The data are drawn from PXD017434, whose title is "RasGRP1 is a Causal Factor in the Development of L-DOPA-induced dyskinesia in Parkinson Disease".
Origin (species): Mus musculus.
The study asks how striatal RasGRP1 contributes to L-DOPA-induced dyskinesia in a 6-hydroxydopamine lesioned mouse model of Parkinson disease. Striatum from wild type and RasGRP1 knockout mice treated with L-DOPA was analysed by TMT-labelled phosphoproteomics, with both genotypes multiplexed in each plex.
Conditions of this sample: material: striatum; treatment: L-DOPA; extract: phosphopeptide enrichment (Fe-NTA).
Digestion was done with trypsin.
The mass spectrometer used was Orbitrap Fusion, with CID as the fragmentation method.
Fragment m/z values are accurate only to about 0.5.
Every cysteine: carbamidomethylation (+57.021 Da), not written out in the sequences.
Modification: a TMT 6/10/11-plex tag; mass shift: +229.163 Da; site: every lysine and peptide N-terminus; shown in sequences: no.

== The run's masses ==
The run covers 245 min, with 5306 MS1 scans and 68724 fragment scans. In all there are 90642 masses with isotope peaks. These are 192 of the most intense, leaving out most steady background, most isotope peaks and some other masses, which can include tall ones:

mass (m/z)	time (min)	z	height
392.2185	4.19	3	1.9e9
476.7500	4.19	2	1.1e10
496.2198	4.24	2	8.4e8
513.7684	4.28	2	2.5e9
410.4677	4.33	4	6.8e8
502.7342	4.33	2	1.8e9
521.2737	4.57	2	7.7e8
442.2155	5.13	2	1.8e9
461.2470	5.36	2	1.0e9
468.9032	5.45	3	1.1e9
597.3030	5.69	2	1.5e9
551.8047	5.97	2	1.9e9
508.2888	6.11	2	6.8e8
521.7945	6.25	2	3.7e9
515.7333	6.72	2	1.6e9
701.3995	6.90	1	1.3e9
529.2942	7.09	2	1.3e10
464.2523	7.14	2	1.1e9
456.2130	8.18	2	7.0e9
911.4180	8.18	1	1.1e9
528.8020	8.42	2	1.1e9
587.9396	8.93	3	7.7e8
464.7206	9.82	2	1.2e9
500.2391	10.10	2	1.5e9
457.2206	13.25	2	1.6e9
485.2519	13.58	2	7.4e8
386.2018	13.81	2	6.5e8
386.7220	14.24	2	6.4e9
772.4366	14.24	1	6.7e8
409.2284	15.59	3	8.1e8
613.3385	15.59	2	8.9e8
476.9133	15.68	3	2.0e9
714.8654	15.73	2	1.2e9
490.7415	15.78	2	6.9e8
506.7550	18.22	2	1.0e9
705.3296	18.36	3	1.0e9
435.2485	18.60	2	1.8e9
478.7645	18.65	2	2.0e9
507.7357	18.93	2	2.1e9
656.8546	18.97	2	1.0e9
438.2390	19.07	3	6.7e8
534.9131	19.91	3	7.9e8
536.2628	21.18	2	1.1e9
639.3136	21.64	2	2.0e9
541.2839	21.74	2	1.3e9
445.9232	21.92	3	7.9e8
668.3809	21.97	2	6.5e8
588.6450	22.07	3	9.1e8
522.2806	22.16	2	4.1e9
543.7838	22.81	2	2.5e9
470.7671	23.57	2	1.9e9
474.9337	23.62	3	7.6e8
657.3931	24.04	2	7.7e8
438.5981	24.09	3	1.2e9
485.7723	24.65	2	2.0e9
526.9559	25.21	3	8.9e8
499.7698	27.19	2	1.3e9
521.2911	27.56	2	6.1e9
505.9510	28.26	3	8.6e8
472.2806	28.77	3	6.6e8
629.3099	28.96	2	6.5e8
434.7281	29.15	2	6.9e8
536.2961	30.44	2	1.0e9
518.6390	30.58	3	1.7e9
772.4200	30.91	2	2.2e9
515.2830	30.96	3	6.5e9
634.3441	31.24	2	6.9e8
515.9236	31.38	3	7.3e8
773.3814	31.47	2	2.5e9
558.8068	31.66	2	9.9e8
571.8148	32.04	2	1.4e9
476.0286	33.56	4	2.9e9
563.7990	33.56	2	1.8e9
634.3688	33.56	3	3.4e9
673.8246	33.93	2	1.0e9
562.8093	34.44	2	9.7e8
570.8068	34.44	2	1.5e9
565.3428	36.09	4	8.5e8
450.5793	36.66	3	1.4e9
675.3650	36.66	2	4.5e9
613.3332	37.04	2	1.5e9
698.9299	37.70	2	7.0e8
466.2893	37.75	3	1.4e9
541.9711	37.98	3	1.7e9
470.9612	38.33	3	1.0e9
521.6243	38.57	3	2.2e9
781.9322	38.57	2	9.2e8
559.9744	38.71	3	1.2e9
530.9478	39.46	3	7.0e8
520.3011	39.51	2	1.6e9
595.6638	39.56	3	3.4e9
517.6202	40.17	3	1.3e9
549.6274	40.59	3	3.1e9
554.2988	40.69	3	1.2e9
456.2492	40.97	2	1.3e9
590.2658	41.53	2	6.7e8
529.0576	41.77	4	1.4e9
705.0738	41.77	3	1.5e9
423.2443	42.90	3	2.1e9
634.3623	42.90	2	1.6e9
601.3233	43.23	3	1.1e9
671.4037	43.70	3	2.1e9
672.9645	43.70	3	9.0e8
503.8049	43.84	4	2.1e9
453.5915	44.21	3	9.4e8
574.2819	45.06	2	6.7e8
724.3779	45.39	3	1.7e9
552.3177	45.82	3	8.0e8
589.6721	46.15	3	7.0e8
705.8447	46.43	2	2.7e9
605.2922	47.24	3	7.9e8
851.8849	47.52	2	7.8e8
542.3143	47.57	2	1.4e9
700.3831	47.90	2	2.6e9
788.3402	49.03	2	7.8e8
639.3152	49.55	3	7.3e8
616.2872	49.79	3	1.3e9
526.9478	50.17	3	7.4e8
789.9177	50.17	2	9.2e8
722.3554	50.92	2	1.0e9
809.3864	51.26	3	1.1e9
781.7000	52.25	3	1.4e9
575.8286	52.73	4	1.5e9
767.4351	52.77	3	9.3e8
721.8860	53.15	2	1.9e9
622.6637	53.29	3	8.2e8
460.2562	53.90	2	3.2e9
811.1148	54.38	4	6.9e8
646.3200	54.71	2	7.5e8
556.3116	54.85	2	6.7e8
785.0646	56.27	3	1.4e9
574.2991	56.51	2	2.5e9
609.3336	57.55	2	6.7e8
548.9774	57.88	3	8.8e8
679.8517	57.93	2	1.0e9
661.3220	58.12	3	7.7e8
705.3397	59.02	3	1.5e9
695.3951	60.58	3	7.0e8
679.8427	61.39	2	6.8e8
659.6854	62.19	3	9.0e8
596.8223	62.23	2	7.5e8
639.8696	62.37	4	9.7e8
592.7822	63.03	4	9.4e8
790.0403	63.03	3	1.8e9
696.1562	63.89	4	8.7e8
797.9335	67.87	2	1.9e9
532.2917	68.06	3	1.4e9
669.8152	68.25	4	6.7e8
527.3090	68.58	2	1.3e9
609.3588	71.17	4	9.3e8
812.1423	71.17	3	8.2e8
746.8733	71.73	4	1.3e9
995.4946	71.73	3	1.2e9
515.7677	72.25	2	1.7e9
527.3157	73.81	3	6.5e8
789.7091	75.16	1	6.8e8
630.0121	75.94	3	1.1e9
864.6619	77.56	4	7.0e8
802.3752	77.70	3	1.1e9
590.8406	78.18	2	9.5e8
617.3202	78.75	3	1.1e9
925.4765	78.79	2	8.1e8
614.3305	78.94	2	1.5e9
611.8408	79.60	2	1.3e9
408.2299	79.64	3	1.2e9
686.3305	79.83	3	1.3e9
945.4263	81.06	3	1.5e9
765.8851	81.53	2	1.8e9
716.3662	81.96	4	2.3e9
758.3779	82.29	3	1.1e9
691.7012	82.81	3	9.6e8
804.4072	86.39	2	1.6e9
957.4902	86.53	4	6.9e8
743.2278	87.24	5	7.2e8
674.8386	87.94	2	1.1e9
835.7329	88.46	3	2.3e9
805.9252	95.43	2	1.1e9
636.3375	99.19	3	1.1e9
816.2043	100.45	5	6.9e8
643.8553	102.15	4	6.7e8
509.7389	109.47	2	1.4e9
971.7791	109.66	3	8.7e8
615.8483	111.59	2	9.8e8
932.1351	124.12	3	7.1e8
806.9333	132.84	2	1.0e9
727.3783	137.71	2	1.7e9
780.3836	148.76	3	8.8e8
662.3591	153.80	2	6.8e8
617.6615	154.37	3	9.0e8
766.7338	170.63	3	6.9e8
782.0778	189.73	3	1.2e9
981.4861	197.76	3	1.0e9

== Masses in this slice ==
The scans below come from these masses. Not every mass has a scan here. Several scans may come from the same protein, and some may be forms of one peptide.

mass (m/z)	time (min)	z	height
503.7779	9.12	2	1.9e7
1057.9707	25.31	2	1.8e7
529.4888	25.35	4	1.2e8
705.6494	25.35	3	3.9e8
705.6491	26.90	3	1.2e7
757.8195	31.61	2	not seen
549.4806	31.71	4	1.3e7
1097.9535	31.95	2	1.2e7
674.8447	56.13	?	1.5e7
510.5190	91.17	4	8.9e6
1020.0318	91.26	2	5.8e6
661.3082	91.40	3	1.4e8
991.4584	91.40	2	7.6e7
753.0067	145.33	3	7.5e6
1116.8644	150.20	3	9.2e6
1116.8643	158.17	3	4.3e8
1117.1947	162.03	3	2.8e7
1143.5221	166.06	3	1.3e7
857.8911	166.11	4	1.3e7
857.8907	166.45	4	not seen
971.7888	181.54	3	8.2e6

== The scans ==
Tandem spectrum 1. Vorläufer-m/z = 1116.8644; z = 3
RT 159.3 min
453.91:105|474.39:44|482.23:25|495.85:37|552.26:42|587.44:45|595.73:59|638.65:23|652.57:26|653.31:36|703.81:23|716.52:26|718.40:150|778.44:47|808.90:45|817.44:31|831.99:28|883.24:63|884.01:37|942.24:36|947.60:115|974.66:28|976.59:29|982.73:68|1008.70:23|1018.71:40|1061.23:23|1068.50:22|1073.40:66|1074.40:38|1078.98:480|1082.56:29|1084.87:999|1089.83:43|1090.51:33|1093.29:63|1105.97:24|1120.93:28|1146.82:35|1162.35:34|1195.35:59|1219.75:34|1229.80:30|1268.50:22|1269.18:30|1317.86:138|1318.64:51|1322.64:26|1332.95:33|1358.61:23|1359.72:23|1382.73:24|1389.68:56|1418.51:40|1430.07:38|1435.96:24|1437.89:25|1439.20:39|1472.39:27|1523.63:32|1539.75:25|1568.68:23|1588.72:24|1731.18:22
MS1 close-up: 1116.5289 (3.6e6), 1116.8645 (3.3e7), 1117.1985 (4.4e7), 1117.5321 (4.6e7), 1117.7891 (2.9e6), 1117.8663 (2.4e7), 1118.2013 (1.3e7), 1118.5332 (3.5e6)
Labelled peaks: 453.91 -> b6^2+, 474.39 -> y4, 587.44 -> y5, 716.52 -> y6, 718.40 -> b11^2+, 778.44 -> b5, 883.24 -> b14^2+, 982.73 -> b16^2+, 1120.93 -> b8, 1195.35 -> b19^2+, 1268.50 -> b21-H3PO4^2+, 1332.95 -> b22-H3PO4^2+, 1358.61 -> y12-H3PO4, 1359.72 -> y12-H3PO4 iso1
Proposed peptides: {"AVQHLQTISNLSENQAS(ph)EEEDELGELR": "likely", "AVQHLQTIS(ph)NLSENQASEEEDELGELR": "long shot"}
From: Protein phosphatase 1 regulatory subunit 1B (Ppp1r1b, Q60829)

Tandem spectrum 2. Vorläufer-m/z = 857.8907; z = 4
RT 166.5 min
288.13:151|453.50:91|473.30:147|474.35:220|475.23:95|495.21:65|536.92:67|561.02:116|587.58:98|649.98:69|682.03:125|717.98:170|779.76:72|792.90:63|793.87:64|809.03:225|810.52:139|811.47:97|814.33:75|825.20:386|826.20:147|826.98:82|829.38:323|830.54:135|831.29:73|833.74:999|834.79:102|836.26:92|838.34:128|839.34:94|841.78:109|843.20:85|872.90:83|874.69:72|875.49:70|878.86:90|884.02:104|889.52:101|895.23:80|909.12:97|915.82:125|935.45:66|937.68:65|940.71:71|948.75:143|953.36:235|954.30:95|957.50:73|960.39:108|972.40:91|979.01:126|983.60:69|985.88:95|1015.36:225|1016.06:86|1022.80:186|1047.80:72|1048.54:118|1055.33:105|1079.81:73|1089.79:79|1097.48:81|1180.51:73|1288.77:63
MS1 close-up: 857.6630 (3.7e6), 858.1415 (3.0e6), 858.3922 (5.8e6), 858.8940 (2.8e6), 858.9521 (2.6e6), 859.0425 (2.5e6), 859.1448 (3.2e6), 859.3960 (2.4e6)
Labelled peaks: 288.13 -> y2, 474.35 -> y4, 475.23 -> y4 iso1, 561.02 -> b8^2+, 717.98 -> b11^2+, 792.90 -> y13^2+, 814.33 -> y7-NH3, 831.29 -> y7, 833.74 -> parent-H3PO4^4+, 889.52 -> b6-NH3, 960.39 -> y8, 1022.80 -> b16^2+
Proposed peptides: {"AVQHLQTISNLS(ph)ENQAS(ph)EEEDELGELR": "toss-up", "AVQHLQT(ph)ISNLSENQAS(ph)EEEDELGELR": "long shot", "AVQHLQTIS(ph)NLSENQAS(ph)EEEDELGELR": "long shot", "AVQHLQT(ph)ISNLS(ph)ENQASEEEDELGELR": "long shot"}
From: Protein phosphatase 1 regulatory subunit 1B (Ppp1r1b, Q60829), if the peptide is right

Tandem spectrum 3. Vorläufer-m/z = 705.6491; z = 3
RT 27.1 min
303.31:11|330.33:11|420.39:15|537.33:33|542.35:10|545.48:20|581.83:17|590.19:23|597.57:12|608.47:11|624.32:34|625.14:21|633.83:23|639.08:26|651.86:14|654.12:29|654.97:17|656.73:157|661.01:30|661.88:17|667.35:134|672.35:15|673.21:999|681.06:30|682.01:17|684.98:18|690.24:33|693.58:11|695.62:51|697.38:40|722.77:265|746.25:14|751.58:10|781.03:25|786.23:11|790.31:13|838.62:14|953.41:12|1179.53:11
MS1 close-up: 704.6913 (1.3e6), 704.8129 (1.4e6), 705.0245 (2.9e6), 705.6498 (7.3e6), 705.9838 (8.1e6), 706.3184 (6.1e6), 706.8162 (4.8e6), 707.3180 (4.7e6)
Labelled peaks: 537.33 -> y4, 545.48 -> b3, 590.19 -> y10^2+, 624.32 -> y5, 673.21 -> parent-H3PO4^3+, 695.62 -> y6, 697.38 -> b11-H3PO4^2+, 781.03 -> b12-H2O^2+
Proposed peptides: {"VSEHSS(ph)PEEEASPHQR": "toss-up", "VSEHS(ph)SPEEEASPHQR": "toss-up"}
From: Protein phosphatase 1 regulatory subunit 1B (Ppp1r1b, Q60829)

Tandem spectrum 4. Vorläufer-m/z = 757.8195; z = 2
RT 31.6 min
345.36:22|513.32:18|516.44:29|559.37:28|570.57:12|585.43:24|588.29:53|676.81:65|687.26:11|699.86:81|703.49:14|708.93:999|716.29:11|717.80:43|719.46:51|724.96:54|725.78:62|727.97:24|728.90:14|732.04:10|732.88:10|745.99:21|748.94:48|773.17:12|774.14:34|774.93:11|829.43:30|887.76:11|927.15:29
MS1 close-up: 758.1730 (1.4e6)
Labelled peaks: 345.36 -> b1, 516.44 -> b3, 585.43 -> b4-H3PO4, 588.29 -> y5, 708.93 -> parent-H3PO4^2+, 748.94 -> parent-H2O^2+, 829.43 -> b6-H3PO4
Proposed peptides: {"DGNS(ph)EDQVEGR": "very likely"}
From: Protein phosphatase 1 regulatory subunit 1B (Ppp1r1b, Q60829)

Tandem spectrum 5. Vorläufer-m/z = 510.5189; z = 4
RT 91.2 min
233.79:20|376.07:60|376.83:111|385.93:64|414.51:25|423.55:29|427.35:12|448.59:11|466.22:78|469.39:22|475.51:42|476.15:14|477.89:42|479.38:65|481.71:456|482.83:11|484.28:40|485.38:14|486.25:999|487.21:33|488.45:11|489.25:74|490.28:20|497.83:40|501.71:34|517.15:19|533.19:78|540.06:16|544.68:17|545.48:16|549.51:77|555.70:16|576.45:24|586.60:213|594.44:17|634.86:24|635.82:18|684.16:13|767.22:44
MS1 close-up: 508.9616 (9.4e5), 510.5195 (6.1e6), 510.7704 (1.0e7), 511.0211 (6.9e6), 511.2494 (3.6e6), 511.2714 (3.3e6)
Labelled peaks: 376.07 -> y1, 376.83 -> y5-H2O^2+, 466.22 -> b2-NH3, 486.25 -> parent-H3PO4^4+, 489.25 -> y2, 490.28 -> y2 iso1, 576.45 -> y3, 586.60 -> b8-H3PO4^2+, 634.86 -> b9-H3PO4^2+
Proposed peptides: {"RPNPCAYT(ph)PPSLK": "very likely"}
From: Protein phosphatase 1 regulatory subunit 1B (Ppp1r1b, Q60829)

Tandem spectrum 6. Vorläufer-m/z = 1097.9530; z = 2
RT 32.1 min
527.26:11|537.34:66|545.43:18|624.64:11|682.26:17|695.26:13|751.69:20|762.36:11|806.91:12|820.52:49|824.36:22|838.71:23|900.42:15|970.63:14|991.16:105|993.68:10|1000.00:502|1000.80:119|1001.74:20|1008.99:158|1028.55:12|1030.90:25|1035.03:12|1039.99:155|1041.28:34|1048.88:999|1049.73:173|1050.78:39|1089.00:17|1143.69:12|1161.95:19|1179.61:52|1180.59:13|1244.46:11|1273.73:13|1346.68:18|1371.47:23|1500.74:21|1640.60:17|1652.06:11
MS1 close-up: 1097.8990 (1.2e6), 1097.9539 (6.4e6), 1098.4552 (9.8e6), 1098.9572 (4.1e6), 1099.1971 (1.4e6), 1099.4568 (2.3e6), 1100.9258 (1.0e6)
Labelled peaks: 537.34 -> y4, 751.69 -> b5-H3PO4, 824.36 -> y7, 1048.88 -> parent-H3PO4^2+, 1179.61 -> y10, 1180.59 -> y10 iso1, 1273.73 -> b9-H3PO4, 1371.47 -> b9, 1500.74 -> b10
Proposed peptides: {"VSEHS(ph)S(ph)PEEEASPHQR": "likely", "VS(ph)EHSS(ph)PEEEASPHQR": "long shot"}
From: Protein phosphatase 1 regulatory subunit 1B (Ppp1r1b, Q60829)

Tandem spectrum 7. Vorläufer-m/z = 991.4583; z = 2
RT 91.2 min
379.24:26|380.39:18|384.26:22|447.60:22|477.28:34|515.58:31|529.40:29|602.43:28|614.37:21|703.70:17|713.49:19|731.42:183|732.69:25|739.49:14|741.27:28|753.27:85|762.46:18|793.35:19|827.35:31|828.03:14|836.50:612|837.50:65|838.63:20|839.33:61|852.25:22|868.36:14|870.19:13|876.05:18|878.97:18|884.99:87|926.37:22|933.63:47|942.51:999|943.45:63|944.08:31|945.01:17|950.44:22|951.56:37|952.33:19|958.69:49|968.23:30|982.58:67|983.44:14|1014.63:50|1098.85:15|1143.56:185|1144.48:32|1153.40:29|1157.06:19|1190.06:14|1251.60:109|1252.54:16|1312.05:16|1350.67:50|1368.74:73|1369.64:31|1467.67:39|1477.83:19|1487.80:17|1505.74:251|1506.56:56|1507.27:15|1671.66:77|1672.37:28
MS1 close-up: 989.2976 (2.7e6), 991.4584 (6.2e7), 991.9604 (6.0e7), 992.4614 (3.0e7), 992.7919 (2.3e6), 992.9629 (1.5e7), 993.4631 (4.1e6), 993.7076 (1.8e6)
Labelled peaks: 379.24 -> y4-H3PO4, 384.26 -> b2-H2O, 477.28 -> y4, 515.58 -> b3, 602.43 -> b4, 614.37 -> y5, 731.42 -> b5, 741.27 -> y7-H3PO4, 753.27 -> b12^2+, 836.50 -> b14-H3PO4^2+, 839.33 -> y7, 884.99 -> b15-H3PO4^2+, 942.51 -> parent-H3PO4^2+, 950.44 -> y8-H2O, 951.56 -> y8-NH3, 982.58 -> parent-H2O^2+, 1014.63 -> b8, 1143.56 -> b9, 1144.48 -> b9 iso1, 1153.40 -> y11-H3PO4, 1251.60 -> y11, 1252.54 -> y11 iso1, 1350.67 -> b11-H2O, 1368.74 -> b11, 1467.67 -> y13, 1505.74 -> b12, 1506.56 -> b12 iso1
Proposed peptides: {"ATLSEPGEEPQHPS(ph)PP": "near certain"}
From: Protein phosphatase 1 regulatory subunit 1B (Ppp1r1b, Q60829)

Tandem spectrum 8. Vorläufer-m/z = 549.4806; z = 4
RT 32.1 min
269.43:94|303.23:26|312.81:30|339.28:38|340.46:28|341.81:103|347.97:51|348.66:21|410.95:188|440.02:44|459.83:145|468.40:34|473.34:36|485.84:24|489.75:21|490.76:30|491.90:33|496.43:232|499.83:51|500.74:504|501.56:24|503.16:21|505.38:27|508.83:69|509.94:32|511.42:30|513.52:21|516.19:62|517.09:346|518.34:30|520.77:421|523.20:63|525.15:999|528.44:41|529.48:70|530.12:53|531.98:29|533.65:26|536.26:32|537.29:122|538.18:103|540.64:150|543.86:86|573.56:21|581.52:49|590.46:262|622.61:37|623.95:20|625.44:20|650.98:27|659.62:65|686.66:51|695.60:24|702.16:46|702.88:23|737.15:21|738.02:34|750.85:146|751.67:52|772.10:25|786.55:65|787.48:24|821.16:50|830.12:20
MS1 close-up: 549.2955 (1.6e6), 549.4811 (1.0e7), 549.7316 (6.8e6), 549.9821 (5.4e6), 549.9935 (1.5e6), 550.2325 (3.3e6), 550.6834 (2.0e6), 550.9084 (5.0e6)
Labelled peaks: 269.43 -> y4^2+, 303.23 -> y2, 341.81 -> b4^2+, 459.83 -> b6-H3PO4^2+, 517.09 -> a3, 525.15 -> parent-H3PO4^4+, 537.29 -> y4, 590.46 -> y10^2+, 750.85 -> b10^2+
Proposed peptides: {"VSEHS(ph)S(ph)PEEEASPHQR": "likely", "VS(ph)EHSS(ph)PEEEASPHQR": "long shot"}
From: Protein phosphatase 1 regulatory subunit 1B (Ppp1r1b, Q60829)

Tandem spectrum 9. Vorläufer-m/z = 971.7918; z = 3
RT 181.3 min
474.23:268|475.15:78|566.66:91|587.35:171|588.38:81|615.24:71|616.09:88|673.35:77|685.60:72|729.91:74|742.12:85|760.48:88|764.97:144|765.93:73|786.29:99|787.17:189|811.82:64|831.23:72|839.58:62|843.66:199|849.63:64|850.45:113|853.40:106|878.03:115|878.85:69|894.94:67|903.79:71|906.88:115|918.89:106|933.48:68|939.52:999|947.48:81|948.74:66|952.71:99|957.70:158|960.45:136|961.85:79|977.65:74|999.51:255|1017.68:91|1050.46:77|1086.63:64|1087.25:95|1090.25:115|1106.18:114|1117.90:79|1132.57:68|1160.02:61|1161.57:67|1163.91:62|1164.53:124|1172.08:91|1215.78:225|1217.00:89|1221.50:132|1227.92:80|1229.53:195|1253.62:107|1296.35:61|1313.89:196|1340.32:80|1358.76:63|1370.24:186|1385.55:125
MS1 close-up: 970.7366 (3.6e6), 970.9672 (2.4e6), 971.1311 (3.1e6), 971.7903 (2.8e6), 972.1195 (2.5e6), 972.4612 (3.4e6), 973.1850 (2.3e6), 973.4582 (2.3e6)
Labelled peaks: 474.23 -> y4, 475.15 -> y4 iso1, 587.35 -> y5, 588.38 -> y5 iso1, 764.97 -> b12^2+, 839.58 -> b13-H2O^2+, 939.52 -> parent-H3PO4^3+, 960.45 -> y8, 977.65 -> b15^2+, 999.51 -> b7, 1050.46 -> b17-H3PO4^2+, 1086.63 -> b8, 1163.91 -> b18^2+, 1215.78 -> b9, 1313.89 -> b21^2+, 1370.24 -> b22^2+, 1385.55 -> y11
Proposed peptides: {"LQTISNLSENQAS(ph)EEEDELGELR": "very likely"}
From: Protein phosphatase 1 regulatory subunit 1B (Ppp1r1b, Q60829)

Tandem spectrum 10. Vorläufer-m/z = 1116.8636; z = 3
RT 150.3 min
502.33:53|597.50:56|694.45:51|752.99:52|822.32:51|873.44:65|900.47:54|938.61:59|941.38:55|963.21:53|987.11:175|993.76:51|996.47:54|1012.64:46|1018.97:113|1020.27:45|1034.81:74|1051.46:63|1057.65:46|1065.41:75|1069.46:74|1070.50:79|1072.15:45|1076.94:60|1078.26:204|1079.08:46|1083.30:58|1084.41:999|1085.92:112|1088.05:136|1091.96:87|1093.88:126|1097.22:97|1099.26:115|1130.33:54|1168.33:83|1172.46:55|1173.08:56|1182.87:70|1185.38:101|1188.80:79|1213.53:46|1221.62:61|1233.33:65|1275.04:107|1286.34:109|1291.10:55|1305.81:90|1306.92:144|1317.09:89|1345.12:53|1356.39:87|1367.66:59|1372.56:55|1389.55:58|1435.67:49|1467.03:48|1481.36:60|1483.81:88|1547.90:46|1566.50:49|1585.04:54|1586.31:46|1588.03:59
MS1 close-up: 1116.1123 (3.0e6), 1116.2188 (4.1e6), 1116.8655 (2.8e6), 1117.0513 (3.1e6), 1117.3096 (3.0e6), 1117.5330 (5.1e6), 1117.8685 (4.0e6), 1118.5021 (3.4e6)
Labelled peaks: 987.11 -> b15^2+, 1084.41 -> parent-H3PO4^3+, 1173.08 -> y21-H3PO4^2+, 1286.34 -> y22^2+, 1305.81 -> y11, 1317.09 -> b21^2+, 1588.03 -> b26^2+
Proposed peptides: {"AVQHLQTISNLS(ph)ENQASEEEDELGELR": "toss-up", "AVQHLQTIS(ph)NLSENQASEEEDELGELR": "long shot", "AVQHLQT(ph)ISNLSENQASEEEDELGELR": "long shot", "AVQHLQTISNLSENQAS(ph)EEEDELGELR": "long shot"}
From: Protein phosphatase 1 regulatory subunit 1B (Ppp1r1b, Q60829)

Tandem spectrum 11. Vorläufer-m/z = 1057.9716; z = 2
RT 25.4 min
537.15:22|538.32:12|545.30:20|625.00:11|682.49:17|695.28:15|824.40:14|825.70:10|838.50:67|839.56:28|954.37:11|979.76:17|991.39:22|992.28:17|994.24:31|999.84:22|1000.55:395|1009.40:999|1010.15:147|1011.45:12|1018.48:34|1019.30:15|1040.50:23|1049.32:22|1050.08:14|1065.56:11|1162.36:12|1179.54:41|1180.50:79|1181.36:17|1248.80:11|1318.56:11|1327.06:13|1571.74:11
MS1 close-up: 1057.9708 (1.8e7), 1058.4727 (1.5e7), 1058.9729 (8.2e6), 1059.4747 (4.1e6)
Labelled peaks: 537.15 -> y4, 545.30 -> b3, 824.40 -> y7, 838.50 -> b6-H3PO4, 839.56 -> b6-H3PO4 iso1, 1009.40 -> parent-H3PO4^2+, 1179.54 -> y10
Proposed peptides: {"VSEHSS(ph)PEEEASPHQR": "very likely", "VSEHS(ph)SPEEEASPHQR": "long shot"}
From: Protein phosphatase 1 regulatory subunit 1B (Ppp1r1b, Q60829)

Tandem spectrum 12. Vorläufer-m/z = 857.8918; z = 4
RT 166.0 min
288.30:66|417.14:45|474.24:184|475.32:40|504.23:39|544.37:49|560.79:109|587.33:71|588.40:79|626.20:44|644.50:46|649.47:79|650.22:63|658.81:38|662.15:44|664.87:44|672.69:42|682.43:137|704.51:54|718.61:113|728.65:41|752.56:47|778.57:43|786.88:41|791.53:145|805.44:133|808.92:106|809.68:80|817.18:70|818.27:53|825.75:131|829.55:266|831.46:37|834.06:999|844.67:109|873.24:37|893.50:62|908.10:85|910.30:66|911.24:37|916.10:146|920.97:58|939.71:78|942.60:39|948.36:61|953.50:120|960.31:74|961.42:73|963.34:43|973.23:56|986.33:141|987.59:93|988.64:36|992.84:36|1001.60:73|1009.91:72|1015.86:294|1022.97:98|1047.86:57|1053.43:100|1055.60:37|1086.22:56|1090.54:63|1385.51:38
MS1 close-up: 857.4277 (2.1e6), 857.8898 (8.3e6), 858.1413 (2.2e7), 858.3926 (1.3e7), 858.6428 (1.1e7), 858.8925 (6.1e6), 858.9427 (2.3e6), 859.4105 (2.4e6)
Labelled peaks: 288.30 -> y2, 417.14 -> y3, 474.24 -> y4, 475.32 -> y4 iso1, 560.79 -> b8^2+, 587.33 -> y5, 644.50 -> y11-H3PO4^2+, 752.56 -> b12-H3PO4^2+, 778.57 -> b5, 817.18 -> b13-H3PO4^2+, 831.46 -> y7, 1022.97 -> b16^2+, 1385.51 -> y11
Proposed peptides: {"AVQHLQTISNLS(ph)ENQAS(ph)EEEDELGELR": "toss-up", "AVQHLQTIS(ph)NLSENQAS(ph)EEEDELGELR": "long shot", "AVQHLQT(ph)ISNLSENQAS(ph)EEEDELGELR": "long shot"}
From: Protein phosphatase 1 regulatory subunit 1B (Ppp1r1b, Q60829)

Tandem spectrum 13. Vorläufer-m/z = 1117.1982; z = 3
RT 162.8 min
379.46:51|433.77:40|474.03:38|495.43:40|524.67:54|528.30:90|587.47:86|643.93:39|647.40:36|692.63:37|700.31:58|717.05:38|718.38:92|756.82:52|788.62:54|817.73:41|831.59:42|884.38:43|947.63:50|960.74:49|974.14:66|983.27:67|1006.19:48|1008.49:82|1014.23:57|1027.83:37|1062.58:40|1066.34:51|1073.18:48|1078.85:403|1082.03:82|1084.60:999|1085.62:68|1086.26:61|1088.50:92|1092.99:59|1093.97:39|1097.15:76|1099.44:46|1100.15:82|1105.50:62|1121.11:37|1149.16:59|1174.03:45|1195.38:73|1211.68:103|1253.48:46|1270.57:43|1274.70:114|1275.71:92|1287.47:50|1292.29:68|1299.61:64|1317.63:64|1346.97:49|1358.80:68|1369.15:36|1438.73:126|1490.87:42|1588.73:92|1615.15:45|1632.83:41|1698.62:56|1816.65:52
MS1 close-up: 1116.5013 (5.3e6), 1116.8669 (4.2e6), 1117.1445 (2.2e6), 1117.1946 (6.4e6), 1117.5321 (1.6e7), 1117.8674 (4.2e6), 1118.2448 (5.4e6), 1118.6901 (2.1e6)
Labelled peaks: 528.30 -> b3, 587.47 -> y5, 647.40 -> b4-H2O, 718.38 -> b11^2+, 831.59 -> y7, 1082.03 -> b18-H3PO4^2+, 1084.60 -> parent-H3PO4^3+, 1287.47 -> y11-H3PO4, 1358.80 -> y12-H3PO4, 1698.62 -> y14, 1816.65 -> y16-H3PO4
Proposed peptides: {"AVQHLQTISNLSENQAS(ph)EEEDELGELR selected as M+1": "toss-up"}
From: Protein phosphatase 1 regulatory subunit 1B (Ppp1r1b, Q60829), if the peptide is right

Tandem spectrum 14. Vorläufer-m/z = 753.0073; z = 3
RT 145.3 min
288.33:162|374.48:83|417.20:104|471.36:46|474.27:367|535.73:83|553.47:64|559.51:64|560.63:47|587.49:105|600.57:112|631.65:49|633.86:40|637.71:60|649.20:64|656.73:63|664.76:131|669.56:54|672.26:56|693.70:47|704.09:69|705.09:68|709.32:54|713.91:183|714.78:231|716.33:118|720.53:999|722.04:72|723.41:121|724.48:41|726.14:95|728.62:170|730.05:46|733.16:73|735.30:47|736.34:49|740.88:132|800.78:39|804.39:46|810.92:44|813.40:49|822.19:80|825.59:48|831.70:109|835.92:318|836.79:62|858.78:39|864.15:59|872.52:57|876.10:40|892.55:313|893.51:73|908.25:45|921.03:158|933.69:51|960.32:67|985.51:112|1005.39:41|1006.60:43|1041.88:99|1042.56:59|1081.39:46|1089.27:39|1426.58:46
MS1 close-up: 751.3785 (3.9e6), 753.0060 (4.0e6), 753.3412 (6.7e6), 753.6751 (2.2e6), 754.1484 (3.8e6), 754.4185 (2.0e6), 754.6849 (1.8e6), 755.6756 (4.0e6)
Compared with scan 9, the neutral mass is about 656.35 Da lighter. The peaks in common include scan 9's y4 and y5. Moved by the same mass, divided by the ion's charge: scan 9's b9 to 559.51 (b3 here), b18^2+ to 835.92 (b12^2+ here), b21^2+ to 985.51 (b15^2+ here), b22^2+ to 1041.88 (b16^2+ here).
Labelled peaks: 288.33 -> y2, 417.20 -> y3, 474.27 -> y4, 535.73 -> b8-H3PO4^2+, 559.51 -> b3, 587.49 -> y5, 600.57 -> b9-H3PO4^2+, 664.76 -> b10-H3PO4^2+, 713.91 -> b10^2+, 716.33 -> y6, 720.53 -> parent-H3PO4^3+, 728.62 -> y12^2+, 813.40 -> y7-H2O, 831.70 -> y7, 835.92 -> b12^2+, 872.52 -> b6, 892.55 -> b13^2+, 921.03 -> b14^2+, 985.51 -> b15^2+, 1041.88 -> b16^2+, 1426.58 -> b10
Proposed peptides: {"LSENQAS(ph)EEEDELGELR": "near certain"}
From: Protein phosphatase 1 regulatory subunit 1B (Ppp1r1b, Q60829)

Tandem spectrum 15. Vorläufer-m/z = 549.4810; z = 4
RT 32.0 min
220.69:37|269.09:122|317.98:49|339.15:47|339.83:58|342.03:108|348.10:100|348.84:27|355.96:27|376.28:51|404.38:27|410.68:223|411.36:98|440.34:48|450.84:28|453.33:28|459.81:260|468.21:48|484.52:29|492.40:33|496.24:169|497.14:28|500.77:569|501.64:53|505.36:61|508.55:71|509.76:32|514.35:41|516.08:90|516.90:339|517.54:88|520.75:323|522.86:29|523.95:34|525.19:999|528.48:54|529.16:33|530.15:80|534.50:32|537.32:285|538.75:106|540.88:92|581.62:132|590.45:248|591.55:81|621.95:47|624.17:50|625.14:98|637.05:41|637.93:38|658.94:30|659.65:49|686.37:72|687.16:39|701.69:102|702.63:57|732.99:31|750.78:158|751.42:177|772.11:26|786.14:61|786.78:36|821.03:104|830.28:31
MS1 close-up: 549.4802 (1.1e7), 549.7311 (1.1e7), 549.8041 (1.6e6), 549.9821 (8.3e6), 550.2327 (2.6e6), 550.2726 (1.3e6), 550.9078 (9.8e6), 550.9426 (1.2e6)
Labelled peaks: 269.09 -> y4^2+, 342.03 -> b4^2+, 348.10 -> y6^2+, 376.28 -> b5-H3PO4^2+, 440.34 -> y3, 459.81 -> b6-H3PO4^2+, 525.19 -> parent-H3PO4^4+, 537.32 -> y4, 590.45 -> y10^2+, 624.17 -> y5, 686.37 -> b9^2+, 701.69 -> b10-H3PO4^2+, 750.78 -> b10^2+, 821.03 -> b12-H2O^2+
Proposed peptides: {"VSEHS(ph)S(ph)PEEEASPHQR": "toss-up", "VS(ph)EHSS(ph)PEEEASPHQR": "toss-up"}
From: Protein phosphatase 1 regulatory subunit 1B (Ppp1r1b, Q60829)

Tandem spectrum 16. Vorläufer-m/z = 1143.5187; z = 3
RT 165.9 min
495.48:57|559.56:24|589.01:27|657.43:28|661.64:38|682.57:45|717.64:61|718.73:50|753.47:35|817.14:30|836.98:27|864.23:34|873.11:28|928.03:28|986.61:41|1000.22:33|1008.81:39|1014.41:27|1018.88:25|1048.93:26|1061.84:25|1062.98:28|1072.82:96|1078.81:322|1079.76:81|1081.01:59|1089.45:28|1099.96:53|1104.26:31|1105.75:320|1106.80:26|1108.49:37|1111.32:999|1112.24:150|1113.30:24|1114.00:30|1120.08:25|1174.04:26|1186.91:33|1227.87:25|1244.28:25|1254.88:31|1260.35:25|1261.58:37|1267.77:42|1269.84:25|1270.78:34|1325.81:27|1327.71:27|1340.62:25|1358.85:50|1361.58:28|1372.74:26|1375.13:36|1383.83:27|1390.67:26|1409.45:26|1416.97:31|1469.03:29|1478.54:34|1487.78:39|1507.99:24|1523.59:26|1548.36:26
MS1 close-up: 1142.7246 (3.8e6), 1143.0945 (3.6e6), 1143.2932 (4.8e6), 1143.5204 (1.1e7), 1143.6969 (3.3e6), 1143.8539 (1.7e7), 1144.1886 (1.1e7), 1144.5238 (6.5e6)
Labelled peaks: 495.48 -> b7-H3PO4^2+, 817.14 -> b13-H3PO4^2+, 1089.45 -> y9, 1105.75 -> b17^2+, 1111.32 -> parent-H3PO4^3+, 1372.74 -> b22-H3PO4^2+
Proposed peptides: {"AVQHLQT(ph)ISNLSENQAS(ph)EEEDELGELR": "long shot", "AVQHLQTIS(ph)NLSENQAS(ph)EEEDELGELR": "long shot", "AVQHLQTISNLS(ph)ENQAS(ph)EEEDELGELR": "long shot", "AVQHLQT(ph)ISNLS(ph)ENQASEEEDELGELR": "long shot"}
From: Protein phosphatase 1 regulatory subunit 1B (Ppp1r1b, Q60829), if the peptide is right

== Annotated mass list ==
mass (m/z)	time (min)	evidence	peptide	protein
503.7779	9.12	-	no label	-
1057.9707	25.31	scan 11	VSEHSS(ph)PEEEASPHQR (site uncertain)	Ppp1r1b
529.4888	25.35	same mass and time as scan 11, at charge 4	VSEHSS(ph)PEEEASPHQR (site uncertain)	Ppp1r1b
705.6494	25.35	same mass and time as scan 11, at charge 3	VSEHSS(ph)PEEEASPHQR (site uncertain)	Ppp1r1b
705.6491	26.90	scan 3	VSEHSS(ph)PEEEASPHQR (site uncertain)	Ppp1r1b
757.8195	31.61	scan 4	DGNS(ph)EDQVEGR	Ppp1r1b
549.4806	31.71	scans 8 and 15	VSEHS(ph)S(ph)PEEEASPHQR (site uncertain)	Ppp1r1b
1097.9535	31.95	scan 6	VSEHS(ph)S(ph)PEEEASPHQR (site uncertain)	Ppp1r1b
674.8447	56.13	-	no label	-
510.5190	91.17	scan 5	RPNPCAYT(ph)PPSLK	Ppp1r1b
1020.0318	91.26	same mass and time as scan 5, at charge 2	RPNPCAYT(ph)PPSLK	Ppp1r1b
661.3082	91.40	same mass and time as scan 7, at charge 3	ATLSEPGEEPQHPS(ph)PP	Ppp1r1b
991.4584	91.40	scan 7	ATLSEPGEEPQHPS(ph)PP	Ppp1r1b
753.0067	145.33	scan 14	LSENQAS(ph)EEEDELGELR	Ppp1r1b
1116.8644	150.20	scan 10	AVQHLQTISNLS(ph)ENQASEEEDELGELR (site uncertain)	Ppp1r1b
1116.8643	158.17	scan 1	AVQHLQTISNLSENQAS(ph)EEEDELGELR (site uncertain)	Ppp1r1b
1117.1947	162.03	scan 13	AVQHLQTISNLSENQAS(ph)EEEDELGELR selected as M+1 (uncertain)	Ppp1r1b, if the peptide is right
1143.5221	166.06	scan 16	AVQHLQT(ph)ISNLSENQAS(ph)EEEDELGELR (only a guess)	Ppp1r1b, if the peptide is right
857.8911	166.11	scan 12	AVQHLQTISNLS(ph)ENQAS(ph)EEEDELGELR (site uncertain)	Ppp1r1b
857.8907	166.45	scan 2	AVQHLQTISNLS(ph)ENQAS(ph)EEEDELGELR (uncertain)	Ppp1r1b, if the peptide is right
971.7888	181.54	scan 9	LQTISNLSENQAS(ph)EEEDELGELR	Ppp1r1b

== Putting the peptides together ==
- Scans 1, 3, 4, 5, 6, 7, 8, 9, 10, 11, 12, 14 and 15: 7 peptides of Protein phosphatase 1 regulatory subunit 1B (Ppp1r1b, Q60829). These scans cover residues 41-56, 68-107 and 168-194 of its 194 residues. Scans 2, 13 and 16 may belong here too.